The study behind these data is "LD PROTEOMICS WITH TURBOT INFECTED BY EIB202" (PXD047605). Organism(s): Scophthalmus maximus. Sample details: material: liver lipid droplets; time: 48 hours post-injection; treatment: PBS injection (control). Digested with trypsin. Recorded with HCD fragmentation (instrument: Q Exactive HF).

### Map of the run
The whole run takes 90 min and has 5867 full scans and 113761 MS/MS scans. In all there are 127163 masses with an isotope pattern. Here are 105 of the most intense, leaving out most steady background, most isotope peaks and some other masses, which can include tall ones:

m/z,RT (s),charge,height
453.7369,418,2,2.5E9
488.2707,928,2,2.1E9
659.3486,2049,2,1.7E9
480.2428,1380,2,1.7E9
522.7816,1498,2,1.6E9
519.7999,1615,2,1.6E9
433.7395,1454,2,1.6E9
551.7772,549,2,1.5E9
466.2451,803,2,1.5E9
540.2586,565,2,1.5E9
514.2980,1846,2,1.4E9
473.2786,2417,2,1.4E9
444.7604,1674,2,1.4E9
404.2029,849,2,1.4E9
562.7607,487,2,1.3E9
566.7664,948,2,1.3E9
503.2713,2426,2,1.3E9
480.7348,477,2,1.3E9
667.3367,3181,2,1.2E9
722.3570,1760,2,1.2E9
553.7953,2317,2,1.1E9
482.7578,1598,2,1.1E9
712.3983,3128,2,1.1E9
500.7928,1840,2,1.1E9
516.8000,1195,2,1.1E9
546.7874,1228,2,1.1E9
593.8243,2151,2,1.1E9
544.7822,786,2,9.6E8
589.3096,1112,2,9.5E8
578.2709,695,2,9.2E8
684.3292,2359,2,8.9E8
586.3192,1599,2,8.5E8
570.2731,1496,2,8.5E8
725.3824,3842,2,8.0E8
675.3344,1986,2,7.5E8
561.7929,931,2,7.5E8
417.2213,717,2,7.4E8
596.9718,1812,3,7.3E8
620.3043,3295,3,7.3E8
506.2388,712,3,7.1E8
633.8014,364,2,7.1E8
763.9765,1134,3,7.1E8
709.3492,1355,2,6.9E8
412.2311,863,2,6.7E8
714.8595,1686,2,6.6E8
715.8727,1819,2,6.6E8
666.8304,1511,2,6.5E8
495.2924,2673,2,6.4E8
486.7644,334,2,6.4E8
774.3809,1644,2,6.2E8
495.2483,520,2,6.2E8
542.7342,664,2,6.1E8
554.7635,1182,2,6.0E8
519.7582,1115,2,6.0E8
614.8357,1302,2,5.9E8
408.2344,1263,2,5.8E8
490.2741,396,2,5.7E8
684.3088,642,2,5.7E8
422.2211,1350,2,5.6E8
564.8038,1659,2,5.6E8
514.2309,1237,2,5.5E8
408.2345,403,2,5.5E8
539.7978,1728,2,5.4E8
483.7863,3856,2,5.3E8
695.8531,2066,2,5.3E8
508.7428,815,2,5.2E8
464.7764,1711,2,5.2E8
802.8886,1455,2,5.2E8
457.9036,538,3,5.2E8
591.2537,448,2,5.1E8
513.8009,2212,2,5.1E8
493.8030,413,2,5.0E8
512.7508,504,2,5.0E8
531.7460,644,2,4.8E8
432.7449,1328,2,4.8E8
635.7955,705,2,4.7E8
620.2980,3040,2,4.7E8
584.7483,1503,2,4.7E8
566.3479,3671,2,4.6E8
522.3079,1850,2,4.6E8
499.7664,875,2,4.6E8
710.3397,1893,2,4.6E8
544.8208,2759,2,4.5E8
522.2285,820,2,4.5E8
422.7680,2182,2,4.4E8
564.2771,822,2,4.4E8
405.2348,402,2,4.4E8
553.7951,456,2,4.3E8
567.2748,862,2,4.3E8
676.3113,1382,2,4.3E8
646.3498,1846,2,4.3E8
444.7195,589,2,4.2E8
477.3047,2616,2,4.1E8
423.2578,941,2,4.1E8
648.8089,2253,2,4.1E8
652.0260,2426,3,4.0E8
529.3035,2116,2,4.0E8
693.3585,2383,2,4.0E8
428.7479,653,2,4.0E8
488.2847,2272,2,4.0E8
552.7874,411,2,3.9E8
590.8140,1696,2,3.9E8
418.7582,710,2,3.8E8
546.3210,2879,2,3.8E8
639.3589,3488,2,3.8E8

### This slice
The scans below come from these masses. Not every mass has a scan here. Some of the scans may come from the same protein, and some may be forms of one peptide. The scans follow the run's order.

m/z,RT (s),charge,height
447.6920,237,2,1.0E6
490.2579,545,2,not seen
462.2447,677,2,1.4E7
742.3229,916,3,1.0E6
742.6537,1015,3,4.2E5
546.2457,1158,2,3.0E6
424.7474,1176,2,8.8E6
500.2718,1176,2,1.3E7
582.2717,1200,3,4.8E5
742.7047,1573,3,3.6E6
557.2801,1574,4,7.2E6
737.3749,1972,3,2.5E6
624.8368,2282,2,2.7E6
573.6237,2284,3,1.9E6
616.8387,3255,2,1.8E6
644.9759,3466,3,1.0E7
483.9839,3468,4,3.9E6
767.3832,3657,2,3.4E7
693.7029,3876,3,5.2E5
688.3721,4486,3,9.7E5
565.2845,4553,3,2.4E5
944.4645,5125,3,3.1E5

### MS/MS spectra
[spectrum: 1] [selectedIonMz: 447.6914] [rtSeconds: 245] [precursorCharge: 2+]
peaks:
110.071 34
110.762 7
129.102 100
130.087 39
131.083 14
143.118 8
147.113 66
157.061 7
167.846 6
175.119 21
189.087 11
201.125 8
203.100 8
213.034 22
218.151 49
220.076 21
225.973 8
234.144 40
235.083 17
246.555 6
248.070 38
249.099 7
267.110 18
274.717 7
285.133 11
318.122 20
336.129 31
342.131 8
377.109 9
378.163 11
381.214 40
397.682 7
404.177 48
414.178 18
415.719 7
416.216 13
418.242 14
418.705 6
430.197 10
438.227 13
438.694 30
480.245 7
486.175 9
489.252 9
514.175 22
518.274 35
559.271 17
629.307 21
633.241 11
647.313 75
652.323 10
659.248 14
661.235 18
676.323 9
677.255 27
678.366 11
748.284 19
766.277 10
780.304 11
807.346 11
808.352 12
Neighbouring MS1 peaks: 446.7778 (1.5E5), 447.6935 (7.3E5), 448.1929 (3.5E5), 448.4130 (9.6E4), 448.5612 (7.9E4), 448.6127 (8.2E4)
Peptide matches:
1) SC[Carbamidomethyl]EHFSK - 99%
From: Basic leucine zipper and W2 domain-containing protein 1-A (SMAX5B_006980, A0A2U9AWJ6)
Interpreted peaks: H immonium (110.071); y1-H2O (129.102); y1-NH3 (130.087); y1 (147.113); a2 (220.076); y2 (234.144); b2 (248.070); int. EH-H2O (249.099); int. EH (267.110); int. HF (285.133); b3 (377.109); y3 (381.214); y6^2 (404.177); int. EHF (414.178); parent-H2O^2 (438.694); a4 (486.175); b4 (514.175); y4 (518.274); y5-H2O (629.307); a5 (633.241); y5 (647.313); b5 (661.235); b6 (748.284); y6 (807.346)

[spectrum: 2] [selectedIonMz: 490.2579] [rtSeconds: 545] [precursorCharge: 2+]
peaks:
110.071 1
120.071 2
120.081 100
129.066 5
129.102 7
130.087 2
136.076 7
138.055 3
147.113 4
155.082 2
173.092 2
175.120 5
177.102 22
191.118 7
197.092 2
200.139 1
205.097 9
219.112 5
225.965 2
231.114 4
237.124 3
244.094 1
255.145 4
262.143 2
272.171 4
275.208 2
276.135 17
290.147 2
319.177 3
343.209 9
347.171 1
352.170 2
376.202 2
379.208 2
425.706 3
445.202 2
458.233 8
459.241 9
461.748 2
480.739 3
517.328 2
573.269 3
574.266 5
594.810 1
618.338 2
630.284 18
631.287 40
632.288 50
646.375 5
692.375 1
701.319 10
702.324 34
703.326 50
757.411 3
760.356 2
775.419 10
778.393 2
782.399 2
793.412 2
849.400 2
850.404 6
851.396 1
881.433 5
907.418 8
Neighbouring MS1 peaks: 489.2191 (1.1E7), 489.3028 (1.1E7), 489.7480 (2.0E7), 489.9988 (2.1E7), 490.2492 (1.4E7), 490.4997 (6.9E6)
Peptide matches:
1) GFEEEIKK - 99%
From: Basic leucine zipper and W2 domain-containing protein 1-A (SMAX5B_006980, A0A2U9AWJ6)
Interpreted peaks: F immonium (120.081); y1-H2O (129.102); y1-NH3 (130.087); y1 (147.113); a2 (177.102); b2 (205.097); y2 (275.208); y6-H2O^2 (379.208); y7^2 (461.748); y4 (517.328); y5 (646.375); y6-H2O (757.411); y6 (775.419)

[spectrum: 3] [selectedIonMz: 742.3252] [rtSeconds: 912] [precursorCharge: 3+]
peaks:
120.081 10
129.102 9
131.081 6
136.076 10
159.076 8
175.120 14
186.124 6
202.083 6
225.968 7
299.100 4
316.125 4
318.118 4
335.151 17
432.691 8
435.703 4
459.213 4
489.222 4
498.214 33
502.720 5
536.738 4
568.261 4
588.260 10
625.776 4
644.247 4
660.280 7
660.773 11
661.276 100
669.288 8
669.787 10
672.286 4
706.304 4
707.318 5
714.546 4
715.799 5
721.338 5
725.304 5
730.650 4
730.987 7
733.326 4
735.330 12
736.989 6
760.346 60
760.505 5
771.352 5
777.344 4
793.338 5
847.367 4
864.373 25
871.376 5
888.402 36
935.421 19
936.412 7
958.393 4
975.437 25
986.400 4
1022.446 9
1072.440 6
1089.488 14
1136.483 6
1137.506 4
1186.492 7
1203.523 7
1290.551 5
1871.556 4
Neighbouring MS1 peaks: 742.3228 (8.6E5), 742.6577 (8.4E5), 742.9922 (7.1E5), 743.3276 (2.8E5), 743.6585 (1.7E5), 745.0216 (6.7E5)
Peptide matches:
1) ASGKDEFEASNNSQVYYC[Carbamidomethyl]R - 99%
From: Acyl-coenzyme A oxidase (F2P81_002155, A0A6A4TDG2)
Interpreted peaks: F immonium (120.081); a2 (131.081); Y immonium (136.076); b2 (159.076); y1 (175.120); int. GK (186.124); int. SN (202.083); int. SNN (316.125); y2-NH3 (318.118); y2 (335.151); b8^2 (432.691); b5 (459.213); y3 (498.214); b10-H2O^2 (502.720); y8-NH3^2 (536.738); b6 (588.260); b12^2 (625.776); y4-NH3 (644.247); b13-H2O^2 (660.280); b13-NH3^2 (660.773); y4 (661.276); b13^2 (669.288); b13^2 isotope (669.787); y11-H2O^2 (672.286); b7 (735.330); y5 (760.346); b8 (864.373); y6-NH3 (871.376); y6 (888.402); b9 (935.421); y7 (975.437); b10 (1022.446); y8-NH3 (1072.440); y8 (1089.488); b11 (1136.483); y9-NH3 (1186.492); y9 (1203.523); y10 (1290.551)

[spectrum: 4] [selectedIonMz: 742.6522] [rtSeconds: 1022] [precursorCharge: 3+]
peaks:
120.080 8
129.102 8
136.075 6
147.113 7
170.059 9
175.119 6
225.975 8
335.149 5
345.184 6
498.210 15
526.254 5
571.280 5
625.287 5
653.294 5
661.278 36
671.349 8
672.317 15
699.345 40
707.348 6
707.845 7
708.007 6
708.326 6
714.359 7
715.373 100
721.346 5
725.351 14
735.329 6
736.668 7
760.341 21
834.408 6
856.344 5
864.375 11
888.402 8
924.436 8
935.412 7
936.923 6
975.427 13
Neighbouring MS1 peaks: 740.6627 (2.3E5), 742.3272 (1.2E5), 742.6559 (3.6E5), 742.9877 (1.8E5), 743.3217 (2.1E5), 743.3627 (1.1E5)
Peptide matches:
1) ASGKDEFEASNN[Deamidated]SQVYYC[Carbamidomethyl]R - 50%
2) ASGKDEFEASN[Deamidated]NSQVYYC[Carbamidomethyl]R - 40%
3) something unlisted - 10%
From: Acyl-coenzyme A oxidase (F2P81_002155, A0A6A4TDG2)
Interpreted peaks (best match): F immonium (120.080); Y immonium (136.075); y1 (175.119); y2 (335.149); y3 (498.210); y4 (661.278); b7 (735.329); y5 (760.341); b16-NH3^2 (856.344); b8 (864.375); y6 (888.402); b9 (935.412); y7 (975.427)

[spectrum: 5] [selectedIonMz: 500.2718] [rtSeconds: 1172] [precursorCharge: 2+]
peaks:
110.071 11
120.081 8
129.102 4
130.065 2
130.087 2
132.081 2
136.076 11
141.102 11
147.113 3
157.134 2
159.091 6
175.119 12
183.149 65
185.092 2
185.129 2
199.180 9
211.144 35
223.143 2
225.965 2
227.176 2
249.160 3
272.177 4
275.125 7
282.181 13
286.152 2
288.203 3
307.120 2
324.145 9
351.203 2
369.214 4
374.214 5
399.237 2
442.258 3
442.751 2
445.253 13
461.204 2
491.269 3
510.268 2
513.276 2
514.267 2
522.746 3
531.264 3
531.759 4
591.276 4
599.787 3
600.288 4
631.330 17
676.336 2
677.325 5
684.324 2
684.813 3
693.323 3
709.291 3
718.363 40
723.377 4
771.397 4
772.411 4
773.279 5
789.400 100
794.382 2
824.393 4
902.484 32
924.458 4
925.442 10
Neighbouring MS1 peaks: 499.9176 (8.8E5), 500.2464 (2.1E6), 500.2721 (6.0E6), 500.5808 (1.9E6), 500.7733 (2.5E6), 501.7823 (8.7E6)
Peptide matches:
1) PLASWAAQR - 99%
From: Acyl-coenzyme A oxidase (F2P81_002155, A0A6A4TDG2)
Interpreted peaks: int. LA-CO (157.134); W immonium (159.091); y1 (175.119); a2 (183.149); int. LA (185.129); b2 (211.144); b3 (282.181); y2-NH3 (286.152); b4-H2O (351.203); b4 (369.214); y3 (374.214); y4 (445.253); parent-H2O^2 (491.269); y5 (631.330); y6 (718.363); y7-H2O (771.397); y7 (789.400); y8 (902.484)

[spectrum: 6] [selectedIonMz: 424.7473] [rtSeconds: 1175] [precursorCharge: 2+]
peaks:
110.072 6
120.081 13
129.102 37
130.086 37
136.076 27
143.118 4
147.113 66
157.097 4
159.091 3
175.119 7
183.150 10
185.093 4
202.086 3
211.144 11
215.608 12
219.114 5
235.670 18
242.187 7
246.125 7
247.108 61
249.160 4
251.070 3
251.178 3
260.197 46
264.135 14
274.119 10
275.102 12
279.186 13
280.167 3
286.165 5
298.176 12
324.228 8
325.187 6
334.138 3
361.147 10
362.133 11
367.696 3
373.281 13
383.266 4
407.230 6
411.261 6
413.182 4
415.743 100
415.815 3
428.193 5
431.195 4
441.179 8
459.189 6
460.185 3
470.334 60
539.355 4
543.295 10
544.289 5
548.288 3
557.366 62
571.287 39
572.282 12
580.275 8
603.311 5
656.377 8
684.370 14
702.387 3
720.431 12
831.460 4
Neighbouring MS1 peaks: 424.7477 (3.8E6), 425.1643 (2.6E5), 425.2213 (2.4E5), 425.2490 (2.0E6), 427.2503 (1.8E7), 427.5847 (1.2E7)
Peptide matches:
1) QYSPLLK - 98%
From: Basic leucine zipper and W2 domain-containing protein 1-A (SMAX5B_006980, A0A2U9AWJ6)
Interpreted peaks: y1-H2O (129.102); y1-NH3 (130.086); Y immonium (136.076); y1 (147.113); int. SP-CO (157.097); int. PL-CO (183.150); int. SP (185.093); int. PL (211.144); y4^2 (235.670); y2-H2O (242.187); y2 (260.197); a2 (264.135); b2-H2O (274.119); b2-NH3 (275.102); y5^2 (279.186); int. SPL-H2O (280.167); int. SPL (298.176); int. PLL (324.228); b3-H2O (361.147); b3-NH3 (362.133); y3 (373.281); int. SPLL (411.261); parent-H2O^2 (415.743); b4-NH3 (459.189); y4 (470.334); y5-H2O (539.355); y5 (557.366); b5-H2O (571.287); b6-H2O (684.370); b6 (702.387); y6 (720.431)

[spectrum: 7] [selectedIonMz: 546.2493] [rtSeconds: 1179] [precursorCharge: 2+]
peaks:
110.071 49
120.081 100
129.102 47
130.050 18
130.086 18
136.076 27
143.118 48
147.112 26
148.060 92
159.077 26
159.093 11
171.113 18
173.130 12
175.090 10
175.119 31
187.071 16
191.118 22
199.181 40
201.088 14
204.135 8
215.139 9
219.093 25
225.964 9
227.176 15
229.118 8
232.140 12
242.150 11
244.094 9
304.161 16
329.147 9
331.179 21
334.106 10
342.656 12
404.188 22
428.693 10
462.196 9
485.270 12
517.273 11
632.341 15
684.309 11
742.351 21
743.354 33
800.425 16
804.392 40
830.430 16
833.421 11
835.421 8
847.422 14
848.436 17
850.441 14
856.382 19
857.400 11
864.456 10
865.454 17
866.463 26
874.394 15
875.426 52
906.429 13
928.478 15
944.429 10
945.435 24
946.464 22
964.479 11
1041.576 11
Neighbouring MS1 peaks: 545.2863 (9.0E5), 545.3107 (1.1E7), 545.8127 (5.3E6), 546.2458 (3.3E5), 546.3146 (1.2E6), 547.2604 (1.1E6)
Peptide matches: not identified

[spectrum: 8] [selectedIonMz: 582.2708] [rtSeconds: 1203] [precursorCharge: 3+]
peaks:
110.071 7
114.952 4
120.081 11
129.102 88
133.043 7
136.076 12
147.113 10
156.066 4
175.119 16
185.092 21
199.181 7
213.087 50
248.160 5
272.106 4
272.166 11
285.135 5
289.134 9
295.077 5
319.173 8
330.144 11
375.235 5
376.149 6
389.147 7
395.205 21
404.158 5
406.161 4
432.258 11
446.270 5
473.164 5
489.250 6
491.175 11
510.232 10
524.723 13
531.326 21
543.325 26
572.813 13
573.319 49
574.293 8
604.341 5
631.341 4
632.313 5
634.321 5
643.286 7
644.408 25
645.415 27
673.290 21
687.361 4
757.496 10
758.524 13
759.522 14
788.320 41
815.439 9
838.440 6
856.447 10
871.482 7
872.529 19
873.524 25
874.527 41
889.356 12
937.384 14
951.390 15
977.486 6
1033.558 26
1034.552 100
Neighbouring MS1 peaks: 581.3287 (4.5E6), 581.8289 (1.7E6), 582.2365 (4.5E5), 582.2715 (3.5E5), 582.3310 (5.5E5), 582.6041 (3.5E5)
Peptide matches:
1) FHEQTMDPDTPASLR - 90%
From: Acyl-coenzyme A oxidase (F2P81_002155, A0A6A4TDG2)
Interpreted peaks: H immonium (110.071); F immonium (120.081); y1 (175.119); y5^2 (272.166); b2 (285.135); y3 (375.235); y4 (446.270); y5 (543.325); b5 (643.286); y8-H2O (838.440); y8 (856.447); b7 (889.356)

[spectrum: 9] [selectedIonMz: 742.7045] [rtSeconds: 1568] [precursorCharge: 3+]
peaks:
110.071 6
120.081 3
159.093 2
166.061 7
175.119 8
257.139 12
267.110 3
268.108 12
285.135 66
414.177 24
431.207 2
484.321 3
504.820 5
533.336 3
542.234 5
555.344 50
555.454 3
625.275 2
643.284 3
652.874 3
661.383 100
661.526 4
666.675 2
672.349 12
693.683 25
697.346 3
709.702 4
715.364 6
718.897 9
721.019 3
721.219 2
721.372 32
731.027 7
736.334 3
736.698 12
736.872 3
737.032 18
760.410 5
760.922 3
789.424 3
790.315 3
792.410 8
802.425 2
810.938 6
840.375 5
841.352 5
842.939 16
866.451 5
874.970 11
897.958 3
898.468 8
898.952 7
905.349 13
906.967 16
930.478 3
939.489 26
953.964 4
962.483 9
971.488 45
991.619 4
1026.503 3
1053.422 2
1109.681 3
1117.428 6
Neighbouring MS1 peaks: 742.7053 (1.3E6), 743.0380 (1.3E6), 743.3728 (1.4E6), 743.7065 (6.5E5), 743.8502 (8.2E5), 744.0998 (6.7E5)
Against scan 8, the neutral mass is about 481.30 Da heavier. The peaks in common include scan 8's b2, b5 and y1.
Peptide matches:
1) FHEQTM[Oxidation]DPDTPASLRPVLR - 99%
From: Acyl-coenzyme A oxidase (F2P81_002155, A0A6A4TDG2)
Interpreted peaks: H immonium (110.071); F immonium (120.081); y1 (175.119); a2 (257.139); int. HE (267.110); b2 (285.135); b3 (414.177); y4 (484.321); y9^2 (504.820); b4 (542.234); y10^2 (555.344); b5-H2O (625.275); b5 (643.284); y12-NH3^2 (652.874); y12^2 (661.383); y18^3 (693.683); y13^2 (718.897); parent-CH4SO^3 (721.372); parent-H2O^3 (736.698); parent-NH3^3 (737.032); y14-CH4SO^2 (760.410); b6 (790.315); y14^2 (792.410); y15-CH4SO^2 (810.938); b7-CH4SO (841.352); y15^2 (842.939); y16-CH4SO^2 (874.970); y16-H2O^2 (897.958); b7 (905.349); y16^2 (906.967); y17-CH4SO^2 (939.489); y17-H2O^2 (962.483); y17^2 (971.488); b18^2 (1026.503); b9-CH4SO (1053.422); y10 (1109.681); b9 (1117.428)

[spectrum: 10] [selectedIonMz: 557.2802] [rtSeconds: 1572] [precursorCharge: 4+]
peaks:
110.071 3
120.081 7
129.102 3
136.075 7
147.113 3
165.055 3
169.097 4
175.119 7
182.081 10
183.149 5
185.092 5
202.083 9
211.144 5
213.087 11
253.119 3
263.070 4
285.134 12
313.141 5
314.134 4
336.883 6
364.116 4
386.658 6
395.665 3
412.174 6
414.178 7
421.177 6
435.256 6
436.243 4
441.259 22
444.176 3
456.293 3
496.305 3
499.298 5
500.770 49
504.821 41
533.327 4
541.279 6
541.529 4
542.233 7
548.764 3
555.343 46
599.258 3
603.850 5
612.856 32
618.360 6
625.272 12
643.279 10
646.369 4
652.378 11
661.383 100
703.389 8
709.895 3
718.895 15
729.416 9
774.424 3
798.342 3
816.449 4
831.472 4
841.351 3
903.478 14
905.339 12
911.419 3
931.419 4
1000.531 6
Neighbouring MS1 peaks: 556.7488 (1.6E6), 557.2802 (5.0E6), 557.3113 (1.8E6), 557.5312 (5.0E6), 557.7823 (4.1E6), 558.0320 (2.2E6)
The same neutral mass as scan 9, at another charge and at about the same time. Recurring here: that scan's b4, b5, b7, y1, y9^2, y10^2, y12^2 and y13^2.
Peptide matches:
1) FHEQTM[Oxidation]DPDTPASLRPVLR - 99%
From: Acyl-coenzyme A oxidase (F2P81_002155, A0A6A4TDG2)
Interpreted peaks: H immonium (110.071); F immonium (120.081); int. PA (169.097); y1 (175.119); int. DP-CO (185.092); int. DP (213.087); int. M[Oxidation]D (263.070); b2 (285.134); b5-H2O^2 (313.141); int. PDT (314.134); y9^3 (336.883); int. TM[Oxidation]D (364.116); b6-H2O^2 (386.658); b6^2 (395.665); b3 (414.178); y12^3 (441.259); b7-H2O^2 (444.176); y8^2 (456.293); y9-NH3^2 (496.305); y9^2 (504.821); parent-CH4SO^4 (541.279); parent-CH4SO^4 isotope (541.529); b4 (542.233); y10^2 (555.343); y11-H2O^2 (603.850); y11^2 (612.856); b5-H2O (625.272); b5 (643.279); y12-H2O^2 (652.378); y12^2 (661.383); y13-H2O^2 (709.895); y13^2 (718.895); b7-CH4SO (841.351); b7 (905.339); b16-H2O^2 (911.419)
Likely also present: EGGPAGFGGPLR, 2+, precursor 557.78. Ions: y5 (499.298); y6 (646.369); y7 (703.389); y8 (774.424)

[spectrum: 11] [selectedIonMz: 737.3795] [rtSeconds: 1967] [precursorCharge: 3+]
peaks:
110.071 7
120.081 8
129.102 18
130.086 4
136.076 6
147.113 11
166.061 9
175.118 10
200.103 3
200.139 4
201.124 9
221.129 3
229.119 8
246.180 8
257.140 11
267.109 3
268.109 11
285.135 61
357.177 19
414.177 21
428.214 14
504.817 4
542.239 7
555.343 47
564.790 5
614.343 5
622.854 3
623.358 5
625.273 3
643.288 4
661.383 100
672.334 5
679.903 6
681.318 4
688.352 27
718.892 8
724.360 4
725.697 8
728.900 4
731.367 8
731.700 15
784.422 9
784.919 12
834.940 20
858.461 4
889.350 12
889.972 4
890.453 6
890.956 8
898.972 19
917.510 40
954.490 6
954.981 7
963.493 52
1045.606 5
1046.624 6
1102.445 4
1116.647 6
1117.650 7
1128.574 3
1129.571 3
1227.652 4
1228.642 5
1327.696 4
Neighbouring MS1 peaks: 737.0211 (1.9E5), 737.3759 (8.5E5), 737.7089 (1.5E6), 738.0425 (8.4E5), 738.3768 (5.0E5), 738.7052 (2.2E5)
Relative to scan 9, the neutral mass is about 15.98 Da lighter. The peaks in common include scan 9's b3, b4, b5, y1, y9^2, y10^2, y12^2 and y13^2. Shifted by that mass, divided by the ion's charge: scan 9's y14^2 to 784.422, y15^2 to 834.940, y16^2 to 898.972, y17^2 to 963.493, y18^3 to 688.352.
Peptide matches:
1) FHEQTMDPDTPASLRPVLR - 90%
From: Acyl-coenzyme A oxidase (F2P81_002155, A0A6A4TDG2)
Interpreted peaks: H immonium (110.071); F immonium (120.081); y1 (175.118); int. SL (201.124); a2 (257.140); int. HE (267.109); b2 (285.135); int. TPAS (357.177); b3 (414.177); y9^2 (504.817); b4 (542.239); y10^2 (555.343); b5-H2O (625.273); b5 (643.288); y12^2 (661.383); y18^3 (688.352); y13^2 (718.892); parent-H2O^3 (731.367); parent-NH3^3 (731.700); y14^2 (784.422); y14^2 isotope (784.919); y15^2 (834.940); b7 (889.350); y16-H2O^2 (889.972); y16-NH3^2 (890.453); y16-NH3^2 isotope (890.956); y16^2 (898.972); y17-H2O^2 (954.490); y17-NH3^2 (954.981); y17^2 (963.493)

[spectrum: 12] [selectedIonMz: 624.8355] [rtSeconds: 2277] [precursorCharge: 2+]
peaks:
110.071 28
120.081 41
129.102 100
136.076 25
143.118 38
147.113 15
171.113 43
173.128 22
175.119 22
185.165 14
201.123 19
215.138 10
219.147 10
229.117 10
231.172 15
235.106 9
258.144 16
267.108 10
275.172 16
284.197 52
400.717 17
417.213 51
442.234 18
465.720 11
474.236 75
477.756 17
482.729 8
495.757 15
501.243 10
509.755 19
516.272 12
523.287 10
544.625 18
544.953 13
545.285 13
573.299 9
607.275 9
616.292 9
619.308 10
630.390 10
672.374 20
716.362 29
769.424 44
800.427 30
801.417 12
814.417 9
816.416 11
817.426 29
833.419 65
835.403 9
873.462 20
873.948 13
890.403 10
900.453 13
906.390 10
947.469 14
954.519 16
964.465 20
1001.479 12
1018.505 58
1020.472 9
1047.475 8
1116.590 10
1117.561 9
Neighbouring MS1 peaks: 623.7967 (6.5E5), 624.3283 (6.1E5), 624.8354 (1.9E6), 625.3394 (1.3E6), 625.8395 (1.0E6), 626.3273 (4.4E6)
Peptide matches:
1) KPAEFVQM[Oxidation]AVL - 99%
From: Acyl-coenzyme A oxidase (F2P81_002155, A0A6A4TDG2)
Interpreted peaks: F immonium (120.081); y2 (231.172); y3-H2O (284.197); b7^2 (400.717); b8-NH3^2 (465.720); b8^2 (474.236); b9-NH3^2 (501.243); b9^2 (509.755); b5 (573.299); b6 (672.374); b7 (800.427); b8 (947.469); b9-NH3 (1001.479); b9 (1018.505); b10 (1117.561)

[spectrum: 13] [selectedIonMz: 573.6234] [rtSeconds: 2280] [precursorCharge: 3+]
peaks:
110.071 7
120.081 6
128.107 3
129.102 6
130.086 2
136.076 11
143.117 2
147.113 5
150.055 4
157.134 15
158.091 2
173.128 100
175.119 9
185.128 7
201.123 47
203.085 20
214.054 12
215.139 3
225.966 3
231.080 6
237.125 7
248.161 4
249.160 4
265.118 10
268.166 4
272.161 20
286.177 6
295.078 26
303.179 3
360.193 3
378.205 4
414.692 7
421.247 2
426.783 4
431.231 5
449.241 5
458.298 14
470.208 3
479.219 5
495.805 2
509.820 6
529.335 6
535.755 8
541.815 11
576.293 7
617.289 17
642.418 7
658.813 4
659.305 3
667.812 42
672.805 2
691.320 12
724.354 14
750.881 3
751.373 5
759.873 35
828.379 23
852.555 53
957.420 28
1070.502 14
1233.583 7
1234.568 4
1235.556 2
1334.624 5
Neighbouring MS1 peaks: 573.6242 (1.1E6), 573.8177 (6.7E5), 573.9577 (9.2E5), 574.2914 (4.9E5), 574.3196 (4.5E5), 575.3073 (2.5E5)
Peptide matches:
1) SLAITYIEHDC[Carbamidomethyl]LQR - 99%
From: Acyl-coenzyme A oxidase (F2P81_002155, A0A6A4TDG2)
Interpreted peaks: H immonium (110.071); Y immonium (136.076); int. LA-CO (157.134); y1-NH3 (158.091); a2 (173.128); y1 (175.119); int. LA (185.128); b2 (201.123); int. IT (215.139); int. TY-CO (237.125); int. TY (265.118); int. AIT-H2O (268.166); b3 (272.161); int. AIT (286.177); y2 (303.179); int. ITY-H2O (360.193); int. ITY (378.205); y6^2 (414.692); int. AITY (449.241); y7-H2O^2 (470.208); y7^2 (479.219); y8^2 (535.755); y4 (576.293); y9^2 (617.289); y10-H2O^2 (658.813); y10-NH3^2 (659.305); y10^2 (667.812); y5 (691.320); y11^2 (724.354); y12^2 (759.873); y6 (828.379); y7 (957.420); y8 (1070.502); y10 (1334.624)
Likely also present: M[Oxidation]M[Oxidation]PLLAPLTK, 2+, precursor 573.82. Ions: y1 (147.113); y2 (248.161); b2 (295.078); y4 (458.298); y5 (529.335); y6 (642.418); y8 (852.555)

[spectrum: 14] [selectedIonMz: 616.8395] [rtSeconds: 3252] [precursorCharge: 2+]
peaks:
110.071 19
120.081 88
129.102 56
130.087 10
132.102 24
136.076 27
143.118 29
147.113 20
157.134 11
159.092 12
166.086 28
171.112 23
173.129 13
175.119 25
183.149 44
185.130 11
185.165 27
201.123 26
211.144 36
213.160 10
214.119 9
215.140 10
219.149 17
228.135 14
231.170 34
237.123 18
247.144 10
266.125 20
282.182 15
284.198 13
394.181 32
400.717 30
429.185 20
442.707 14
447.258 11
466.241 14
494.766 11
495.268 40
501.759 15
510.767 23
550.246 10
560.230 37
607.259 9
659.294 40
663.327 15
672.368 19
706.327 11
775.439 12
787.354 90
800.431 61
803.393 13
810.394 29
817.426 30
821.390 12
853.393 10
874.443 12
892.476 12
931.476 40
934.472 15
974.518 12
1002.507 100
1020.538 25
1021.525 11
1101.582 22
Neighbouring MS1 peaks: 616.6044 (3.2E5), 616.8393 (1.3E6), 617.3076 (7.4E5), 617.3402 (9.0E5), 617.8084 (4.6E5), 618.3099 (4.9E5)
Against scan 12, this peptide measures about 15.99 Da lighter. The peaks in common include scan 12's b6, b7, b7^2 and y2. Shifted by that mass, divided by the ion's charge: that scan's b8 to 931.476, b8^2 to 466.241, b9 to 1002.507, b9^2 to 501.759, b10 to 1101.582.
Peptide matches:
1) KPAEFVQMAVL - 99%
From: Acyl-coenzyme A oxidase (F2P81_002155, A0A6A4TDG2)
Interpreted peaks: F immonium (120.081); y1 (132.102); y2-H2O (213.160); y2 (231.170); y3-H2O (284.198); b7^2 (400.717); b8^2 (466.241); b9^2 (501.759); b6 (672.368); b7 (800.431); b8 (931.476); a9 (974.518); b9 (1002.507); b10 (1101.582)

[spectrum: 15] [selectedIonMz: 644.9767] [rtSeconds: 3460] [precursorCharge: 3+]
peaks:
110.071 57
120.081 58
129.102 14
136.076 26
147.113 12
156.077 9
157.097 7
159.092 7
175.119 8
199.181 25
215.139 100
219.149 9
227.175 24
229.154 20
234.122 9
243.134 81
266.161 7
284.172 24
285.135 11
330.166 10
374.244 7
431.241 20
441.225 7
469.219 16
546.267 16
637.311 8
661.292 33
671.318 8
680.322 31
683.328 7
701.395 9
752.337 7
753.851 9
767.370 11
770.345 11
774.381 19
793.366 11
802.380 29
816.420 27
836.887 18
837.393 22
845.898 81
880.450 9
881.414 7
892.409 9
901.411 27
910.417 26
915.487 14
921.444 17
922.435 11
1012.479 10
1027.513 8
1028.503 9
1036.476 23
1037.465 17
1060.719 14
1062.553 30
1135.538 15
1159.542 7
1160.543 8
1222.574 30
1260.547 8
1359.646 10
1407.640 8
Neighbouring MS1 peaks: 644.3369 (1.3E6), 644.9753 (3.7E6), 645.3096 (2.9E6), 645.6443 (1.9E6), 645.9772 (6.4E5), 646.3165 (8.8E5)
Peptide matches:
1) IESPFHSVDFLDDFHK - 99%
From: Acyl-coenzyme A oxidase (F2P81_002155, A0A6A4TDG2)
Interpreted peaks: H immonium (110.071); F immonium (120.081); y1-H2O (129.102); y1 (147.113); a2 (215.139); b2 (243.134); y2-H2O (266.161); y2 (284.172); int. FH (285.135); b3 (330.166); y3 (431.241); int. SPFH (469.219); y4 (546.267); y5 (661.292); y11-H2O^2 (671.318); y11^2 (680.322); y12^2 (753.851); y6 (774.381); y13-H2O^2 (793.366); y13^2 (802.380); y14-H2O^2 (836.887); y14-NH3^2 (837.393); y14^2 (845.898); y15-H2O^2 (901.411); y15^2 (910.417); y7 (921.444); b9 (1012.479); y8 (1036.476); y9 (1135.538); b10 (1159.542); b10 isotope (1160.543); y10 (1222.574); y11 (1359.646)
Likely also present: ILFVDADQIVR, 2+, precursor 644.87. Ions: y1 (175.119); b2 (227.175); b3 (374.244); y6 (701.395); y7 (816.420); y8 (915.487); y9 (1062.553)

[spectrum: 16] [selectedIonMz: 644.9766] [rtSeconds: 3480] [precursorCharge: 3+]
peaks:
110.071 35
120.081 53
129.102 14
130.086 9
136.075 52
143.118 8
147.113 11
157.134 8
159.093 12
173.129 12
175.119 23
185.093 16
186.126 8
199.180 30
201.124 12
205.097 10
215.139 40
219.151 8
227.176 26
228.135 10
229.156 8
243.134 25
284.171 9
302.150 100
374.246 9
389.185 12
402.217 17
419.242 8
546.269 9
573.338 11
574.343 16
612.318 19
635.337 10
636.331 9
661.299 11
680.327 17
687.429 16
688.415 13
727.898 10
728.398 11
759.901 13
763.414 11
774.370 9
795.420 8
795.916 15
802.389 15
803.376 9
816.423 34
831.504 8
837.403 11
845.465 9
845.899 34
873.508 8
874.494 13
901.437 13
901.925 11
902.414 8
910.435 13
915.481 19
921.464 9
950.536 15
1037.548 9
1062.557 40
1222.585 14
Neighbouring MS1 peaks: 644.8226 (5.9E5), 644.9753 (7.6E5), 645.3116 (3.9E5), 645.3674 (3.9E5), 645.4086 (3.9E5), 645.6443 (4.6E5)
The same precursor as scan 15 and at about the same time. Shared peaks include that scan's y5, y6, y7, y10, y11^2, y13^2, y14^2 and y15^2.
Peptide matches:
1) IESPFHSVDFLDDFHK - 99%
From: Acyl-coenzyme A oxidase (F2P81_002155, A0A6A4TDG2)
Interpreted peaks: H immonium (110.071); F immonium (120.081); y1-H2O (129.102); y1-NH3 (130.086); y1 (147.113); a2 (215.139); b2 (243.134); y2 (284.171); y4 (546.269); y5 (661.299); y11^2 (680.327); y6 (774.370); y13^2 (802.389); y14-NH3^2 (837.403); y14^2 (845.899); y15-NH3^2 (901.925); y15^2 (910.435); y7 (921.464); y10 (1222.585)

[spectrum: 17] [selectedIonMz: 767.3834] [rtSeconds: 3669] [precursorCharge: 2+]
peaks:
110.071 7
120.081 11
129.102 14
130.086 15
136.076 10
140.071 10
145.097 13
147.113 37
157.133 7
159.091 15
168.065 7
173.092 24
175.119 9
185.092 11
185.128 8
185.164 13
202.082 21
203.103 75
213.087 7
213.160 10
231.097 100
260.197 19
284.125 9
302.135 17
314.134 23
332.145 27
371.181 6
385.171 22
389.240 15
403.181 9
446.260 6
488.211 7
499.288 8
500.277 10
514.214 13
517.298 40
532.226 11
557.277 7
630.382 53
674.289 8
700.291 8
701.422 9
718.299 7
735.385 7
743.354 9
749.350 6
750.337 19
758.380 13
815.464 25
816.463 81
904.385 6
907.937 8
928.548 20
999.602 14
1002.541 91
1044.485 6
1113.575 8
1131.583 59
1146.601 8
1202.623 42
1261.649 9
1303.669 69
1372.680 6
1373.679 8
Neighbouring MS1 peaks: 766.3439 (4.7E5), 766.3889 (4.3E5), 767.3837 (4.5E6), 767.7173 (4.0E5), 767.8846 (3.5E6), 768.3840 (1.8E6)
Peptide matches: no confident match
Seems to contain ions of: TETAEWWLQEIK, 2+, precursor 767.38. Ions: y1 (147.113); b2 (231.097); y2 (260.197); b3 (332.145); y3 (389.240); b4 (403.181); y4 (517.298); b5 (532.226); y5 (630.382); b6 (718.299); y6 (816.463); b7 (904.385); y7 (1002.541); y8 (1131.583); y9 (1202.623); y10 (1303.669)

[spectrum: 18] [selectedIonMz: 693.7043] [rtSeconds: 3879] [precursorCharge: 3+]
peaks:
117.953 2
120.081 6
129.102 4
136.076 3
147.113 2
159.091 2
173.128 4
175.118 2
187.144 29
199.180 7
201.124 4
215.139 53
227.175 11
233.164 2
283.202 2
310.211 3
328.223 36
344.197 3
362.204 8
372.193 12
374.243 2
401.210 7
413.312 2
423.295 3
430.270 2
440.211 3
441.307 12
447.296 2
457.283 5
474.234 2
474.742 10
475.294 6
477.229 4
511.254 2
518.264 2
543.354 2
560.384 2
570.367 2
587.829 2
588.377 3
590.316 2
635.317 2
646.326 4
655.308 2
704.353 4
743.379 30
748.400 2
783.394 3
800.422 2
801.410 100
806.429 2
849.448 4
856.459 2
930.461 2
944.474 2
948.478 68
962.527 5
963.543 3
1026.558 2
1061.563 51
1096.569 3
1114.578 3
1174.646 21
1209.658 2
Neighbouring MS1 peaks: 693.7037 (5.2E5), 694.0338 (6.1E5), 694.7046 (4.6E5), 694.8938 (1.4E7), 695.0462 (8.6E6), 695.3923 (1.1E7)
Peptide matches:
1) KPAEFVQM[Oxidation]AVLTLC[Carbamidomethyl]SQLK - 90%
From: Acyl-coenzyme A oxidase (F2P81_002155, A0A6A4TDG2)
Interpreted peaks: F immonium (120.081); y1-H2O (129.102); y1 (147.113); y4-H2O (457.283); b8^2 (474.234); y4 (475.294); y5 (635.317); y6 (748.400); b7-NH3 (783.394); b7 (800.422); y7 (849.448); y8 (962.527)

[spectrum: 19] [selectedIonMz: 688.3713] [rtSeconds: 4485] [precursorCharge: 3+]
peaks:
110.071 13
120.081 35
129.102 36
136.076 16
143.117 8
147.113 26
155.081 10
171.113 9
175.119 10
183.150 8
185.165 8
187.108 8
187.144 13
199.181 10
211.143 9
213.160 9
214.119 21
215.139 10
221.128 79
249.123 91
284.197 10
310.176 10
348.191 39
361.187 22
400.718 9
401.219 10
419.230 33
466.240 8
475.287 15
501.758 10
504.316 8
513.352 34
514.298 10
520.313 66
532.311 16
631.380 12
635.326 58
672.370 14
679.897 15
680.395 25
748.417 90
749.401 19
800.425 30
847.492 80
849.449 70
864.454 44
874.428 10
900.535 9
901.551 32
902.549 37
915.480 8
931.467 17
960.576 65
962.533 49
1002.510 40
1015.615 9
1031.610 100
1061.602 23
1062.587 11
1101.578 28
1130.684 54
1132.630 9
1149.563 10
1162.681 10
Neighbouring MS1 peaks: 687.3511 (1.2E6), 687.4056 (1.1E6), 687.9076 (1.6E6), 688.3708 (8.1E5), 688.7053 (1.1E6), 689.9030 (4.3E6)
Against scan 18, this peptide measures about 16.00 Da lighter. Shared peaks include that scan's b7, y1, y4, y5, y7 and y8. Shifted by that mass, divided by the ion's charge: scan 18's b8^2 to 466.240.
Peptide matches:
1) KPAEFVQMAVLTLC[Carbamidomethyl]SQLK - 99%
From: Acyl-coenzyme A oxidase (F2P81_002155, A0A6A4TDG2)
Interpreted peaks: F immonium (120.081); y1-H2O (129.102); y1 (147.113); int. AVL (284.197); b7^2 (400.718); b8^2 (466.240); y4 (475.287); b9^2 (501.758); y5 (635.326); b6 (672.370); b7 (800.425); y7 (849.449); b8 (931.467); y8 (962.533); b9 (1002.510); y9 (1061.602); b10 (1101.578); y10 (1132.630)

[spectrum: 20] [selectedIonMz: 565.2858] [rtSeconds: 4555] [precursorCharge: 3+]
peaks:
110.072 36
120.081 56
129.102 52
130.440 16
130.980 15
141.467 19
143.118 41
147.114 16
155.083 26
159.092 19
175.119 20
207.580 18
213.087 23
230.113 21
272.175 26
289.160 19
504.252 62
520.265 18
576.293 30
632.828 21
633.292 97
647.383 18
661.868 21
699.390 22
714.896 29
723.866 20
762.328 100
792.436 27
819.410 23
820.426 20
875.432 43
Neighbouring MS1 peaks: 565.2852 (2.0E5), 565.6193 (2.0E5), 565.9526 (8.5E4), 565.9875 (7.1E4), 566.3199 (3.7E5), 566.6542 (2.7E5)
Peptide matches:
1) WLVC[Carbamidomethyl]FLLEESQNR - 95%
From: Acyl-coenzyme A oxidase (F2P81_002155, A0A6A4TDG2)
Interpreted peaks: F immonium (120.081); W immonium (159.092); y1 (175.119); a2 (272.175); y2 (289.160); y4 (504.252); y5 (633.292); y6 (762.328); b6 (819.410); y7 (875.432)

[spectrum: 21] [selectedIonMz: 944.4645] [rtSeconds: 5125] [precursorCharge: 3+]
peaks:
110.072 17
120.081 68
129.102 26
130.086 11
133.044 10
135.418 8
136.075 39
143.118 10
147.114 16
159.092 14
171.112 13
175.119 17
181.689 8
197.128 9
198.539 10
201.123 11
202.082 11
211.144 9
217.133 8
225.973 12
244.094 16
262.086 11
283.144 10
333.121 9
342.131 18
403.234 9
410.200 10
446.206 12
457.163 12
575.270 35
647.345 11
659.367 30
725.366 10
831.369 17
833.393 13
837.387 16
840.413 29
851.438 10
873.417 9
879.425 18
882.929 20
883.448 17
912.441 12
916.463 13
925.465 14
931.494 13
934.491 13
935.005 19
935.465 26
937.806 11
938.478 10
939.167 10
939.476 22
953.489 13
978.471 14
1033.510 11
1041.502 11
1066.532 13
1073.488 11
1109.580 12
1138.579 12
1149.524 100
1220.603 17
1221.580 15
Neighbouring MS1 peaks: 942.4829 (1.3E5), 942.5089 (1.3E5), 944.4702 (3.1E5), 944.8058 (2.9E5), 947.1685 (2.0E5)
Peptide matches:
1) YAETLFDILVAGGM[Oxidation]LAPGGTLSDDMTR selected as M+1 - 60%
2) something unlisted - 40%
From: Basic leucine zipper and W2 domain-containing protein 1-A (SMAX5B_006980, A0A2U9AWJ6), if the peptide is right
Interpreted peaks: F immonium (120.081); Y immonium (136.075); y1 (175.119); int. APGG (283.144); y11^2 (575.270); b6 (725.366); y17^2 (833.393); y7 (837.387); y18^2 (882.929); b8-H2O (935.465); parent-NH3^3 (938.478); y19^2 (939.476); b8 (953.489); b9 (1066.532); y11 (1149.524)

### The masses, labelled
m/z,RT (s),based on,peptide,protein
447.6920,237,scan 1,SC[Carbamidomethyl]EHFSK,Basic leucine zipper and W2 domain-containing protein 1-A (A0A2U9AWJ6)
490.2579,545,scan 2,GFEEEIKK,Basic leucine zipper and W2 domain-containing protein 1-A (A0A2U9AWJ6)
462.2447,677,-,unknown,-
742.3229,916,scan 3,ASGKDEFEASNNSQVYYC[Carbamidomethyl]R,Acyl-coenzyme A oxidase (A0A6A4TDG2)
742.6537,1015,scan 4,ASGKDEFEASNN[Deamidated]SQVYYC[Carbamidomethyl]R (uncertain),Acyl-coenzyme A oxidase (A0A6A4TDG2)
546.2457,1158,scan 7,unknown,-
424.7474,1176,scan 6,QYSPLLK,Basic leucine zipper and W2 domain-containing protein 1-A (A0A2U9AWJ6)
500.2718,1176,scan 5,PLASWAAQR,Acyl-coenzyme A oxidase (A0A6A4TDG2)
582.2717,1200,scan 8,FHEQTMDPDTPASLR,Acyl-coenzyme A oxidase (A0A6A4TDG2)
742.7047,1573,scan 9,FHEQTM[Oxidation]DPDTPASLRPVLR,Acyl-coenzyme A oxidase (A0A6A4TDG2)
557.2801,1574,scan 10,FHEQTM[Oxidation]DPDTPASLRPVLR,Acyl-coenzyme A oxidase (A0A6A4TDG2)
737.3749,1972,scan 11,FHEQTMDPDTPASLRPVLR,Acyl-coenzyme A oxidase (A0A6A4TDG2)
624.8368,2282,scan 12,KPAEFVQM[Oxidation]AVL,Acyl-coenzyme A oxidase (A0A6A4TDG2)
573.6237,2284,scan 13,SLAITYIEHDC[Carbamidomethyl]LQR,Acyl-coenzyme A oxidase (A0A6A4TDG2)
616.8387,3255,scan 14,KPAEFVQMAVL,Acyl-coenzyme A oxidase (A0A6A4TDG2)
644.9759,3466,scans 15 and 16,IESPFHSVDFLDDFHK,Acyl-coenzyme A oxidase (A0A6A4TDG2)
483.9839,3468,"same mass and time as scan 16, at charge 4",IESPFHSVDFLDDFHK,Acyl-coenzyme A oxidase (A0A6A4TDG2)
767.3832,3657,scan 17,unknown,-
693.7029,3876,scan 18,KPAEFVQM[Oxidation]AVLTLC[Carbamidomethyl]SQLK,Acyl-coenzyme A oxidase (A0A6A4TDG2)
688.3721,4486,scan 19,KPAEFVQMAVLTLC[Carbamidomethyl]SQLK,Acyl-coenzyme A oxidase (A0A6A4TDG2)
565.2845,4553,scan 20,WLVC[Carbamidomethyl]FLLEESQNR,Acyl-coenzyme A oxidase (A0A6A4TDG2)
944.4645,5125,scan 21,YAETLFDILVAGGM[Oxidation]LAPGGTLSDDMTR selected as M+1 (uncertain),"Basic leucine zipper and W2 domain-containing protein 1-A (A0A2U9AWJ6), if the peptide is right"

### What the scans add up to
- Scans 1, 2 and 6: 3 peptides of Basic leucine zipper and W2 domain-containing protein 1-A (SMAX5B_006980, A0A2U9AWJ6). These scans cover residues 127-134, 225-231 and 323-329 of its 419 residues. Scan 21 may belong here too.
- Scans 3, 4, 5, 8, 9, 10, 11, 12, 13, 14, 15, 16, 18, 19 and 20: 9 peptides of Acyl-coenzyme A oxidase (F2P81_002155, A0A6A4TDG2). These scans cover residues 401-409, 471-486, 512-524, 530-581 and 609-626 of its 709 residues.